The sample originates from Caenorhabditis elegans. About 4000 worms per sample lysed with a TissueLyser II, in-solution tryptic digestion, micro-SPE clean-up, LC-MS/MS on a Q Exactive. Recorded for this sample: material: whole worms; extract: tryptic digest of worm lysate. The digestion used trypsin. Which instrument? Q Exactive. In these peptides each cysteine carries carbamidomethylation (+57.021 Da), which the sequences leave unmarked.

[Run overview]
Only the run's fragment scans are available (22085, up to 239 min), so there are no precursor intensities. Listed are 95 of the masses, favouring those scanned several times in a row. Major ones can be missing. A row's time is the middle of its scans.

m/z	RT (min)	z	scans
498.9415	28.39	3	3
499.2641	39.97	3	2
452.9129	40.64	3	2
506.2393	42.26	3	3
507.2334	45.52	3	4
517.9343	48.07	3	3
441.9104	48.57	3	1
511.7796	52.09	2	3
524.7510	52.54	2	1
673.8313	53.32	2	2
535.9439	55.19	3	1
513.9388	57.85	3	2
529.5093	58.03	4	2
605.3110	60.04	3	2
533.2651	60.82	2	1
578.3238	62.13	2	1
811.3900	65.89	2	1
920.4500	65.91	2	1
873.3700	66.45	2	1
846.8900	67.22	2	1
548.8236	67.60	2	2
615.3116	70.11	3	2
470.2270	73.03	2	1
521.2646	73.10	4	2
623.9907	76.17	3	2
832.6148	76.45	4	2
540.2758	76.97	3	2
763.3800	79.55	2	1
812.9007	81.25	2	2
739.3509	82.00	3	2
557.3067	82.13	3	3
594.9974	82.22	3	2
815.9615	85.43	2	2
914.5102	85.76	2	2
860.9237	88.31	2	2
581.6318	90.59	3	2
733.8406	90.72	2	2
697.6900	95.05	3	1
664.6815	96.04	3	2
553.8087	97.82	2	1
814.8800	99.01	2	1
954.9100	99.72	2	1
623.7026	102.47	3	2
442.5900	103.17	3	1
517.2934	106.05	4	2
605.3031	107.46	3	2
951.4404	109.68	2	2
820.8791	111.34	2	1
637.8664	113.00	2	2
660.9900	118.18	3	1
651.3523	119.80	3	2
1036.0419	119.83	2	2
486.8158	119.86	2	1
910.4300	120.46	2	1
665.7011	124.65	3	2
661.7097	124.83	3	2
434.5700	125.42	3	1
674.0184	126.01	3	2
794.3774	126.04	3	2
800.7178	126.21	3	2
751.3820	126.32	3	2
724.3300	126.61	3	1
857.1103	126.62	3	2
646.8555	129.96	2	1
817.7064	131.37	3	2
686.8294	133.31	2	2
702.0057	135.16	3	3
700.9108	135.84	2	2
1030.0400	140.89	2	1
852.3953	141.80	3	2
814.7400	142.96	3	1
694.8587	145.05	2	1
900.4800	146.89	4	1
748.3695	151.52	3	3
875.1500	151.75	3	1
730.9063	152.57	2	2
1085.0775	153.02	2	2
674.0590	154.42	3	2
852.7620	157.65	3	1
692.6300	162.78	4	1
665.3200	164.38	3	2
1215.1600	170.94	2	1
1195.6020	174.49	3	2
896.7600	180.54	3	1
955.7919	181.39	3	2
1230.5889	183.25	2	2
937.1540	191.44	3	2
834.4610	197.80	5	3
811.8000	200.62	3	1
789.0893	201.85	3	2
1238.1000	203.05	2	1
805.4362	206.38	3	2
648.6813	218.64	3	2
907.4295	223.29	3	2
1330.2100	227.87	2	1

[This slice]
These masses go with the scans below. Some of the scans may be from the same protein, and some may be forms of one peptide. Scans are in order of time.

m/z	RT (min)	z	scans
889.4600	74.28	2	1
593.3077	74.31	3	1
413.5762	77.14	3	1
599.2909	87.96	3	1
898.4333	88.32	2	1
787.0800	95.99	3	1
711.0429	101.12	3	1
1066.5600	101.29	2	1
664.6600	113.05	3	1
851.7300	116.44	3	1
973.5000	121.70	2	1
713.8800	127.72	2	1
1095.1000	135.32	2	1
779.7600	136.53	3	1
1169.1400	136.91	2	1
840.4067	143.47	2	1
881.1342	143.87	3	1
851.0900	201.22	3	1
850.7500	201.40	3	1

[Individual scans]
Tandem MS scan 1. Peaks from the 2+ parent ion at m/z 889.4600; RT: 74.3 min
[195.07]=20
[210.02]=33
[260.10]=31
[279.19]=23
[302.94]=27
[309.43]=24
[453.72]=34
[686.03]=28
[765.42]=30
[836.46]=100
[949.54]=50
Peptide candidates:
1. VDATENQALASKFEVR (60%)
Source protein: Protein disulfide-isomerase 1 (pdi-1, Q17967), if the peptide is right
Fragment matches: 765.42: y6, 836.46: y7, 949.54: y8

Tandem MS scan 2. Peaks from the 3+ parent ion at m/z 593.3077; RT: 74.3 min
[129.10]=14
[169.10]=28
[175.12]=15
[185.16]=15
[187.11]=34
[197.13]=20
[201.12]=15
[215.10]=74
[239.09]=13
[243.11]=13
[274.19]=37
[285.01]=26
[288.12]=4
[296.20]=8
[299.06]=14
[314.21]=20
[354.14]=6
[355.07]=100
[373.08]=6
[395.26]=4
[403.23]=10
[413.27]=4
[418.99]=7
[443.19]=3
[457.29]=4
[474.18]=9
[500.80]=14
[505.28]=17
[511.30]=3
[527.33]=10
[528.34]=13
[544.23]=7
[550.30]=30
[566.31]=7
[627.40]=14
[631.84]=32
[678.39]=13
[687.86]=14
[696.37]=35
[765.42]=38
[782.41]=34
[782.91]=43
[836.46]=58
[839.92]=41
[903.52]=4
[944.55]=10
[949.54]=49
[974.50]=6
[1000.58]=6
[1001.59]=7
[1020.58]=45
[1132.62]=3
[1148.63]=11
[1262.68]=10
Peptide candidates:
1. VDATENQALASKFEVR (99%)
Source protein: Protein disulfide-isomerase 1 (pdi-1, Q17967)
Fragment matches: 175.12: y1, 187.11: a2, 215.10: b2, 243.11: internal NQ, 274.19: y2, 288.12: internal DAT, 403.23: y3, 443.19: internal ENQA, 550.30: y4, 566.31: y10-NH3²⁺, 631.84: y11²⁺, 678.39: y5, 696.37: y12²⁺, 765.42: y6, 782.41: y14²⁺, 782.91: y14²⁺+i, 836.46: y7, 839.92: y15²⁺, 949.54: y8, 1020.58: y9, 1148.63: y10, 1262.68: y11

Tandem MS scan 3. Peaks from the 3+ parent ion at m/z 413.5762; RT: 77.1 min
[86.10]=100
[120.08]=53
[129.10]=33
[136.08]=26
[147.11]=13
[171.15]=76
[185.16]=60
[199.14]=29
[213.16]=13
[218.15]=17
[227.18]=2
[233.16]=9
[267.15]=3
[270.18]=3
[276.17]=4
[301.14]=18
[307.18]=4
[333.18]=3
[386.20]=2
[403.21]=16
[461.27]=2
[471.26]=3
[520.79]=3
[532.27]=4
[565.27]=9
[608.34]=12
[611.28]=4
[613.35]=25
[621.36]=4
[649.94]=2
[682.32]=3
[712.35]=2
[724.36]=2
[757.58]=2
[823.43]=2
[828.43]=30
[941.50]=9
Peptide candidates:
1. VVVLGYFKDAK (99%)
Source protein: Protein disulfide-isomerase 1 (pdi-1, Q17967)
Fragment matches: 86.10: imm L/I, 120.08: imm F, 129.10: y1-H2O, 136.08: imm Y, 147.11: y1, 171.15: a2, 185.16: internal VL-CO, 199.14: b2, 213.16: internal VL, 218.15: y2, 270.18: internal VLG, 276.17: internal FK, 333.18: y3, 386.20: y6²⁺, 461.27: y4, 471.26: y8²⁺, 520.79: y9²⁺, 608.34: y5, 828.43: y7, 941.50: y8

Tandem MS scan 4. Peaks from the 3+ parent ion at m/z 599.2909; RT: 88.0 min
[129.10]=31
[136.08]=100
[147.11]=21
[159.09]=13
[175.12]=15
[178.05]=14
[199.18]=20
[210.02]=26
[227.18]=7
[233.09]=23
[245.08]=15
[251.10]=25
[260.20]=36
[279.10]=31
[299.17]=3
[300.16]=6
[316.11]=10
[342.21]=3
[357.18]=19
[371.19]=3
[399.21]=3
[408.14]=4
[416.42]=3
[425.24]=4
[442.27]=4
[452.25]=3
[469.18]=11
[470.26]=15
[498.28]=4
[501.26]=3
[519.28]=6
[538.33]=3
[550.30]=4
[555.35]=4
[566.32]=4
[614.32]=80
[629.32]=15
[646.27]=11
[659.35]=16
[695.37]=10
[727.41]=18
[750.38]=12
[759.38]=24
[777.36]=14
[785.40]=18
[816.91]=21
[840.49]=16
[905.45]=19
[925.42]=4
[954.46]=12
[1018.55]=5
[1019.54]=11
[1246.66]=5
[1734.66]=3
Peptide candidates:
1. YDEAADLLKEEGSDIK (99%)
Source protein: Protein disulfide-isomerase 1 (pdi-1, Q17967)
Fragment matches: 129.10: y1-H2O, 136.08: imm Y, 147.11: y1, 199.18: internal LL-CO, 227.18: internal LL, 245.08: internal DE, 251.10: a2, 260.20: y2, 279.10: b2, 300.16: internal ADL, 316.11: internal DEA, 371.19: internal AADL, 408.14: b3, 501.26: y5-H2O, 519.28: y5, 566.32: y10²⁺, 659.35: y12²⁺, 750.38: y14-H2O²⁺, 759.38: y14²⁺, 777.36: y7, 816.91: y15²⁺, 905.45: y8, 1018.55: y9, 1246.66: y11
Another precursor seems to contribute: LGGELLPQVDR (2+), giving 175.12: y1, 357.18: b4, 470.26: b5, 614.32: y5, 727.41: y6, 840.49: y7

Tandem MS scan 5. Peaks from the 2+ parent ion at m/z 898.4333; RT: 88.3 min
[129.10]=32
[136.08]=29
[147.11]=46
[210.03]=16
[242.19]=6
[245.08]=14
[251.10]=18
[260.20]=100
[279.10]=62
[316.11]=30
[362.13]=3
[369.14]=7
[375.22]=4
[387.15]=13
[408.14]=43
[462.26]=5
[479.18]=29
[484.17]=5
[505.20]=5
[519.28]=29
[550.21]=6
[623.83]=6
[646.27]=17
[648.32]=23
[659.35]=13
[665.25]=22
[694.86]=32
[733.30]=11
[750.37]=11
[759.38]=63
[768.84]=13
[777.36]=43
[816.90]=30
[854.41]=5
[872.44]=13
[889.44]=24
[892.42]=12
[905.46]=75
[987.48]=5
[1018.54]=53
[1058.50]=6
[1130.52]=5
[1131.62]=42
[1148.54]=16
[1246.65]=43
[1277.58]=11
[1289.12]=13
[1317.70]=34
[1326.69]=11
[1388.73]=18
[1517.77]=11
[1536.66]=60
The same neutral mass as scan 4, in a different charge state and at about the same time. Shared peaks include scan 4's y5, y7, y8, y9, y11, y12²⁺, y14²⁺ and y15²⁺.
Peptide candidates:
1. YDEAADLLKEEGSDIK (99%)
Source protein: Protein disulfide-isomerase 1 (pdi-1, Q17967)
Fragment matches: 129.10: y1-H2O, 136.08: imm Y, 147.11: y1, 242.19: y2-H2O, 245.08: internal DE, 251.10: a2, 260.20: y2, 279.10: b2, 316.11: internal DEA, 375.22: y3, 387.15: internal DEAA, 408.14: b3, 462.26: y4, 479.18: b4, 519.28: y5, 550.21: b5, 623.83: y11²⁺, 648.32: y6, 659.35: y12²⁺, 665.25: b6, 694.86: y13²⁺, 750.37: y14-H2O²⁺, 759.38: y14²⁺, 768.84: b14²⁺, 777.36: y7, 816.90: y15²⁺, 889.44: precursor-H2O²⁺, 905.46: y8, 1018.54: y9, 1130.52: b10-H2O, 1131.62: y10, 1148.54: b10, 1246.65: y11, 1277.58: b11, 1317.70: y12, 1388.73: y13, 1517.77: y14, 1536.66: b14

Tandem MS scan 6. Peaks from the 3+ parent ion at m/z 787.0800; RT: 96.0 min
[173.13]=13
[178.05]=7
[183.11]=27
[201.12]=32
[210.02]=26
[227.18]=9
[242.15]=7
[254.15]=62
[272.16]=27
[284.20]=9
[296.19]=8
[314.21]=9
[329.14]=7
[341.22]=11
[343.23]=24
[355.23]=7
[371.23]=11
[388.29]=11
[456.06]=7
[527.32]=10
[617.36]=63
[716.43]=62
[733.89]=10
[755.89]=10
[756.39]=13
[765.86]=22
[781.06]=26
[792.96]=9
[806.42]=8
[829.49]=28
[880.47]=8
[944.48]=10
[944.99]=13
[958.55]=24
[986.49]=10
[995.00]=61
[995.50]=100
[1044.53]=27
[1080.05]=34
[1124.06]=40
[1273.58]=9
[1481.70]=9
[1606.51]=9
Peptide candidates:
1. LSAVTEFTHESAQEIVGGDLKK (99%)
Source protein: Protein disulfide-isomerase 1 (pdi-1, Q17967)
Fragment matches: 173.13: a2, 183.11: b2-H2O, 201.12: b2, 254.15: b3-H2O, 272.16: b3, 329.14: internal AQE, 343.23: a4, 371.23: b4, 388.29: y3, 617.36: y6, 716.43: y7, 755.89: y14²⁺, 756.39: y14²⁺+i, 765.86: b14²⁺, 781.06: precursor-H2O³⁺, 806.42: y15²⁺, 944.48: y17²⁺, 944.99: y17²⁺+i, 958.55: y9, 986.49: b9, 995.00: y18²⁺, 995.50: y18²⁺+i, 1044.53: y19²⁺, 1080.05: y20²⁺

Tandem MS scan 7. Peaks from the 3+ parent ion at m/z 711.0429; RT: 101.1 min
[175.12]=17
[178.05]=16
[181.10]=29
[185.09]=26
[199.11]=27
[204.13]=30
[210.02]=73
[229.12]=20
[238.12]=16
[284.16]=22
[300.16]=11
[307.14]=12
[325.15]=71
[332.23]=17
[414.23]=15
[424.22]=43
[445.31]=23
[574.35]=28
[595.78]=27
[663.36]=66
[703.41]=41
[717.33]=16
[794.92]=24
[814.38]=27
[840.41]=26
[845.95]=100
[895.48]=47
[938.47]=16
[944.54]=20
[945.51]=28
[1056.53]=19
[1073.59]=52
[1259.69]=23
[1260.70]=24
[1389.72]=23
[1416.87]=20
Peptide candidates:
1. SGPTVTTVESVEQLEELKGK (99%)
Source protein: Protein disulfide-isomerase 1 (pdi-1, Q17967)
Fragment matches: 204.13: y2, 325.15: b4-H2O, 332.23: y3, 424.22: b5-H2O, 445.31: y4, 574.35: y5, 703.41: y6, 794.92: y14²⁺, 944.54: y8, 945.51: y17²⁺, 1073.59: y9, 1259.69: y11, 1260.70: y11+i

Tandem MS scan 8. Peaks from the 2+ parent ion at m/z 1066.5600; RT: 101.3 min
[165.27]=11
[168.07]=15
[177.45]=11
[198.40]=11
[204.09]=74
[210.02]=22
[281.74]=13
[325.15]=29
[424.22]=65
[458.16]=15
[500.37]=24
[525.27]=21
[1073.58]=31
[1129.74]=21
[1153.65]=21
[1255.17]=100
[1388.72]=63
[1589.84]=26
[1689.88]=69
Peptide candidates:
1. SGPTVTTVESVEQLEELKGK isolated at M+1 (60%)
Source protein: Protein disulfide-isomerase 1 (pdi-1, Q17967), if the peptide is right
Fragment matches: 325.15: b4-H2O, 424.22: b5-H2O, 525.27: b6-H2O, 1073.58: y9, 1388.72: y12, 1689.88: y15

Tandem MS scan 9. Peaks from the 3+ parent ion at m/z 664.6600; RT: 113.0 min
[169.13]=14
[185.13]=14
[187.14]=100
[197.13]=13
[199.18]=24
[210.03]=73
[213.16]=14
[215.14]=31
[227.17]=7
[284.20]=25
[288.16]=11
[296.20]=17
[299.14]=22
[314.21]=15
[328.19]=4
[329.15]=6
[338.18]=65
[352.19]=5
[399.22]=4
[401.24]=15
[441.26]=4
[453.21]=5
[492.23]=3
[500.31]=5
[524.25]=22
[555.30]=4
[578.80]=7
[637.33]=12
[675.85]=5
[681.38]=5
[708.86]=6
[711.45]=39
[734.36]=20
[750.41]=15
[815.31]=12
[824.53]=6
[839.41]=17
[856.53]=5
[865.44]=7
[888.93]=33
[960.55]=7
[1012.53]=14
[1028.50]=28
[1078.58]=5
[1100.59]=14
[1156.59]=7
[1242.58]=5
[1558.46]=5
Peptide candidates:
1. TIVNDYEKYDLIADYR isolated at M+1 (90%)
2. TIVN(deam)DYEKYDLIADYR (5%)
Deamidation and a 13C precursor both add about 1 Da.
Source protein: Large ribosomal subunit protein bL19m (mrpl-19, Q95Y83)
Fragment matches for the first candidate: 185.13: internal IA, 187.14: a2, 197.13: b2-H2O, 199.18: internal LI-CO, 213.16: internal IV, 215.14: b2, 227.17: internal LI, 296.20: b3-H2O, 314.21: b3, 329.15: internal VND, 338.18: y2, 453.21: y3, 524.25: y4, 578.80: y9²⁺, 637.33: y5, 734.36: b12²⁺, 750.41: y6, 865.44: y7, 888.93: y14²⁺, 1028.50: y8, 1156.59: y9

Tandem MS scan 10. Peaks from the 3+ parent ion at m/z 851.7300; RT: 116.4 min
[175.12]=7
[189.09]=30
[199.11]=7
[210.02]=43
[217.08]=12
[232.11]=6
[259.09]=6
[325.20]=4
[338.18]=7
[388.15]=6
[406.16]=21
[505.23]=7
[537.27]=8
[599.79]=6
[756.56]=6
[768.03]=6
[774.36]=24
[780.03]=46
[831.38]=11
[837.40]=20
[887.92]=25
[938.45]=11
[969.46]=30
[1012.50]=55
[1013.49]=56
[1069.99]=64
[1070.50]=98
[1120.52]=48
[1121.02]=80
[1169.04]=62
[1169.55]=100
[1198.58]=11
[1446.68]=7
Peptide candidates:
1. SEPTNSYIRPCYFTNWAQYR (99%)
Source protein: Probable endochitinase (cht-1, Q11174)
Fragment matches: 175.12: y1, 189.09: a2, 217.08: b2, 338.18: y2, 537.27: y4, 831.38: y12²⁺, 837.40: y6, 887.92: y13²⁺, 938.45: y7, 969.46: y14²⁺, 1069.99: y16²⁺, 1070.50: y16²⁺+i, 1120.52: y17²⁺, 1121.02: y17²⁺+i, 1169.04: y18²⁺, 1169.55: y18²⁺+i

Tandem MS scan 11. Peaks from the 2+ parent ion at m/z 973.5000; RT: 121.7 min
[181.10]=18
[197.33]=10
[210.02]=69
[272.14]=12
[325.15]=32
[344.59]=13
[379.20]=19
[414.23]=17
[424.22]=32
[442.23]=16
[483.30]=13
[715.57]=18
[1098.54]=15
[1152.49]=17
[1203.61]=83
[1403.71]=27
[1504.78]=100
Peptide candidates:
1. SGPTVTTVESVEQLEELK (60%)
Source protein: Protein disulfide-isomerase 1 (pdi-1, Q17967), if the peptide is right
Fragment matches: 325.15: b4-H2O, 414.23: a5, 424.22: b5-H2O, 442.23: b5, 1203.61: y10, 1403.71: y12, 1504.78: y13

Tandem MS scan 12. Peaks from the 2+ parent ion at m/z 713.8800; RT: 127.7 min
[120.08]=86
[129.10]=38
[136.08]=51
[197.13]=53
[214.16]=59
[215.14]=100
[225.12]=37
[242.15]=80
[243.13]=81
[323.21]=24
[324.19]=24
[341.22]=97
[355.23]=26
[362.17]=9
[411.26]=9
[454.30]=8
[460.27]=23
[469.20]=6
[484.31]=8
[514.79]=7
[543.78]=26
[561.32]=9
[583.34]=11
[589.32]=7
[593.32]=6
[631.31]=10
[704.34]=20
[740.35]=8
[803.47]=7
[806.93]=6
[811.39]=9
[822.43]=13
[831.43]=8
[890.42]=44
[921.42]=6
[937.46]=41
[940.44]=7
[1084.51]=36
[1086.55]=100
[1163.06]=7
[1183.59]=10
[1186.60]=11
Peptide candidates:
1. QLVPVWDELAEK (99%)
Source protein: Protein disulfide-isomerase 1 (pdi-1, Q17967)
Fragment matches: 129.10: y1-H2O, 197.13: internal VP, 214.16: a2, 215.14: internal EL-CO, 225.12: b2-NH3, 242.15: b2, 243.13: internal EL, 323.21: b3-H2O, 324.19: b3-NH3, 341.22: b3, 460.27: y4, 543.78: y9²⁺, 589.32: y5, 593.32: y10²⁺, 704.34: y6, 890.42: y7, 1086.55: y9

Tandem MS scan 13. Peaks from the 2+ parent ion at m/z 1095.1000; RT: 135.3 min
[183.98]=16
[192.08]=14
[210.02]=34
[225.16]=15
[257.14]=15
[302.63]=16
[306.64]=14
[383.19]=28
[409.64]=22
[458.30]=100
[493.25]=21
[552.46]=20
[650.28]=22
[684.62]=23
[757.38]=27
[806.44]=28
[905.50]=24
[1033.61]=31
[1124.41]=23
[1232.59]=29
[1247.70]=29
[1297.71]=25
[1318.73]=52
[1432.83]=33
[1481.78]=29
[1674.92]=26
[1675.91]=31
Peptide candidates:
1. LDATLNELADVKVNSFPTLK isolated at M+1 (90%)
Source protein: Protein disulfide-isomerase 1 (pdi-1, Q17967)
Fragment matches: 383.19: b4-H2O, 458.30: y4, 757.38: b7, 806.44: y7, 905.50: y8, 1033.61: y9, 1247.70: y11, 1318.73: y12, 1674.92: y15, 1675.91: y15+i

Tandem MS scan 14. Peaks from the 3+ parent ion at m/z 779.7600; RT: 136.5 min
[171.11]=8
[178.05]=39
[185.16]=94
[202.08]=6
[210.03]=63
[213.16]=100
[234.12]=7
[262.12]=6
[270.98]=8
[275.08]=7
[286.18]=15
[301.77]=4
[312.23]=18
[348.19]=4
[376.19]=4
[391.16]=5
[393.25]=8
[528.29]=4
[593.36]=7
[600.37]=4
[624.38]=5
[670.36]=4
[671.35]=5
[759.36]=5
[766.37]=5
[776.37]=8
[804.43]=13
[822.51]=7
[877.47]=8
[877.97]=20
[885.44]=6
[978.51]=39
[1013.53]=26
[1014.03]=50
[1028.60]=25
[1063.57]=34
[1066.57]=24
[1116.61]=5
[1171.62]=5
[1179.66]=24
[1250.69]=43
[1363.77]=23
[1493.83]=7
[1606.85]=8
Peptide candidates:
1. VLVASNFNEIALDETKTVFVK (99%)
Source protein: Protein disulfide-isomerase 1 (pdi-1, Q17967)
Fragment matches: 171.11: internal VA, 185.16: a2, 202.08: internal SN, 213.16: b2, 234.12: internal NF-CO, 262.12: internal NF, 312.23: b3, 348.19: internal TVF, 391.16: internal FNE, 393.25: y3, 593.36: y5, 822.51: y7, 877.47: y15²⁺, 1013.53: y18²⁺, 1014.03: y18²⁺+i, 1066.57: y9, 1179.66: y10, 1250.69: y11, 1363.77: y12, 1606.85: y14

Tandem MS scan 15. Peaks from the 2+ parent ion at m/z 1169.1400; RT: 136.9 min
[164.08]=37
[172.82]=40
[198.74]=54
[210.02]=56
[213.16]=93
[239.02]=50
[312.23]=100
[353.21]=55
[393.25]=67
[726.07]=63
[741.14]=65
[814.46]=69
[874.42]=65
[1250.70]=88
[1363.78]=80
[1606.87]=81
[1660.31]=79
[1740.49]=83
The same neutral mass as scan 14, at another charge and at about the same time. Recurring here: scan 14's b2, b3, y3, y11, y12 and y14.
Peptide candidates:
1. VLVASNFNEIALDETKTVFVK (90%)
Source protein: Protein disulfide-isomerase 1 (pdi-1, Q17967)
Fragment matches: 213.16: b2, 312.23: b3, 393.25: y3, 1250.70: y11, 1363.78: y12, 1606.87: y14

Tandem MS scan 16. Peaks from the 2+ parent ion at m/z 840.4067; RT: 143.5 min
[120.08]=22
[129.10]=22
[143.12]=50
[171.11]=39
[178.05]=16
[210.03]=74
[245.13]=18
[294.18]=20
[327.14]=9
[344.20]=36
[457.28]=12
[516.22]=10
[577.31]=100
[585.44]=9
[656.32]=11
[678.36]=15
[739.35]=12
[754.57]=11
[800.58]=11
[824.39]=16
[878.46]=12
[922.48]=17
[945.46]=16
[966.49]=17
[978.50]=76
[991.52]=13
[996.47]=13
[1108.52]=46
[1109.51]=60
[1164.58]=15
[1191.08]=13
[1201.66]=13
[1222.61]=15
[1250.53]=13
Peptide candidates:
1. GIEDTWTQATPWFK (90%)
Source protein: Large ribosomal subunit protein bL19m (mrpl-19, Q95Y83)
Fragment matches: 120.08: imm F, 129.10: y1-H2O, 143.12: a2, 171.11: b2, 294.18: y2, 516.22: b5, 577.31: y4, 678.36: y5, 978.50: y8, 1164.58: y9

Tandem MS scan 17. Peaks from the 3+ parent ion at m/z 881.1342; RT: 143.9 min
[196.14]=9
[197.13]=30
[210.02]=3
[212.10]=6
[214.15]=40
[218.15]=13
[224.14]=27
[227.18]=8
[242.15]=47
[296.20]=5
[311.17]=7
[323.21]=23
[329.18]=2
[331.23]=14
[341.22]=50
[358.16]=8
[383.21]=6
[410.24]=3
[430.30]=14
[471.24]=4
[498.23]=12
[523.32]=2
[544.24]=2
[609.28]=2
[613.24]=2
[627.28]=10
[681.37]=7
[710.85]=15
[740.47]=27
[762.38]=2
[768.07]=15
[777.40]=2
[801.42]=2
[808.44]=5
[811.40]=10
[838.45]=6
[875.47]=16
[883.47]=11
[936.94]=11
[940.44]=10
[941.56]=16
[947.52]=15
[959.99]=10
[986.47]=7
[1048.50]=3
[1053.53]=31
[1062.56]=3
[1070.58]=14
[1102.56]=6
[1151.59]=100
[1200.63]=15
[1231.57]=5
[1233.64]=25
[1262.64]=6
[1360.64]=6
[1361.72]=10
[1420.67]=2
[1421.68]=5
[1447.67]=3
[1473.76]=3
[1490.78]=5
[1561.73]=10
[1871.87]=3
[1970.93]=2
Relative to scan 12, this peptide measures about 1214.64 Da heavier. The peaks in common include that scan's b2 and b3. Shifted by that mass, divided by the ion's charge: that scan's y10²⁺ to 1200.63 (y21²⁺ here).
Peptide candidates:
1. QLVPVWDELAEKYESNPNVVIAK (99%)
Source protein: Protein disulfide-isomerase 1 (pdi-1, Q17967)
Fragment matches: 197.13: internal VP, 212.10: internal NP, 214.15: a2, 218.15: y2, 224.14: b2-H2O, 242.15: b2, 296.20: internal VPV, 311.17: internal PNV, 323.21: b3-H2O, 329.18: internal AEK, 331.23: y3, 341.22: b3, 358.16: internal DEL, 383.21: internal PVW, 410.24: internal PNVV, 430.30: y4, 498.23: internal PVWD, 523.32: internal PNVVI, 544.24: internal WDEL, 627.28: internal PVWDE, 681.37: y12²⁺, 740.47: y7, 777.40: b13-H2O²⁺, 838.45: b7, 959.99: y17²⁺, 1048.50: b18-NH3²⁺, 1062.56: b9-H2O, 1070.58: y10, 1102.56: y19²⁺, 1200.63: y21²⁺, 1233.64: y11, 1262.64: b11-H2O, 1473.76: y13-NH3, 1490.78: y13

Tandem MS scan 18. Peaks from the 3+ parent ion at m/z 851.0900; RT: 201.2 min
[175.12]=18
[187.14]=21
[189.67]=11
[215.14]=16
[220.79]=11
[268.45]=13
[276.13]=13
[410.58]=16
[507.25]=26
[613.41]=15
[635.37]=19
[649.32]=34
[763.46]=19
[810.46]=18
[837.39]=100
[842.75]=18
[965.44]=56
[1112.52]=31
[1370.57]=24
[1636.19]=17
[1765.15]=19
Peptide candidates:
1. TLLSFGGWSFGTALFQGMAASSASR isolated at M+1 (90%)
Source protein: Probable endochitinase (cht-1, Q11174)
Fragment matches: 175.12: y1, 187.14: a2, 215.14: b2, 276.13: internal FQ, 507.25: y5, 649.32: y7, 837.39: y9, 965.44: y10, 1112.52: y11

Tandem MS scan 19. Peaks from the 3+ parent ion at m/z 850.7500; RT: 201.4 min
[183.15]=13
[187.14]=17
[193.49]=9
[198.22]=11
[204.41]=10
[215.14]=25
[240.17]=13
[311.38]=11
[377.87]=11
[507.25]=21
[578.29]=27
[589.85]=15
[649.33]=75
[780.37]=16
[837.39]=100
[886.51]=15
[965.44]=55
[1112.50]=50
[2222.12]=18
Peptide candidates:
1. TLLSFGGWSFGTALFQGMAASSASR (90%)
Source protein: Probable endochitinase (cht-1, Q11174)
Fragment matches: 187.14: a2, 215.14: b2, 507.25: y5, 578.29: y6, 649.33: y7, 780.37: y8, 837.39: y9, 965.44: y10, 1112.50: y11

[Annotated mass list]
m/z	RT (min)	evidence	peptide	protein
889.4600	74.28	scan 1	VDATENQALASKFEVR (uncertain)	pdi-1, if the peptide is right
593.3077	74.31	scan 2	VDATENQALASKFEVR	pdi-1
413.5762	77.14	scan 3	VVVLGYFKDAK	pdi-1
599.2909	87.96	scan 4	YDEAADLLKEEGSDIK	pdi-1
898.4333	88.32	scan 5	YDEAADLLKEEGSDIK	pdi-1
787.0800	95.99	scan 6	LSAVTEFTHESAQEIVGGDLKK	pdi-1
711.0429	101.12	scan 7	SGPTVTTVESVEQLEELKGK	pdi-1
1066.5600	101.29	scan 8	SGPTVTTVESVEQLEELKGK isolated at M+1 (uncertain)	pdi-1, if the peptide is right
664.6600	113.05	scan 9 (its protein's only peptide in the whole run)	TIVNDYEKYDLIADYR isolated at M+1	mrpl-19 (rests on one peptide)
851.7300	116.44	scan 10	SEPTNSYIRPCYFTNWAQYR	cht-1
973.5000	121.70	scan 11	SGPTVTTVESVEQLEELK (uncertain)	pdi-1, if the peptide is right
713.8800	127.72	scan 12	QLVPVWDELAEK	pdi-1
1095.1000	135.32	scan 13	LDATLNELADVKVNSFPTLK isolated at M+1	pdi-1
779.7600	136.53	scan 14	VLVASNFNEIALDETKTVFVK	pdi-1
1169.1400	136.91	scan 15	VLVASNFNEIALDETKTVFVK	pdi-1
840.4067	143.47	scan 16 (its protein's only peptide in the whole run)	GIEDTWTQATPWFK	mrpl-19 (rests on one peptide)
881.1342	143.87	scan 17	QLVPVWDELAEKYESNPNVVIAK	pdi-1
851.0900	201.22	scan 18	TLLSFGGWSFGTALFQGMAASSASR isolated at M+1	cht-1
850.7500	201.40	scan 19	TLLSFGGWSFGTALFQGMAASSASR	cht-1

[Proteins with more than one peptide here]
- Scans 2, 3, 4, 5, 6, 7, 12, 13, 14, 15 and 17: 9 peptides of Protein disulfide-isomerase 1 (pdi-1, Q17967). These scans cover residues 62-77, 81-96, 129-148, 151-161, 234-255, 367-387 and 398-440 of its 485 residues. Scans 1, 8 and 11 may belong here too.
- Scans 9 and 16: 2 peptides of Large ribosomal subunit protein bL19m (mrpl-19, Q95Y83). These scans cover residues 214-227 and 233-248 of its 288 residues.
- Scans 10, 18 and 19: 2 peptides of Probable endochitinase (cht-1, Q11174). These scans cover residues 47-66 and 131-155 of its 617 residues.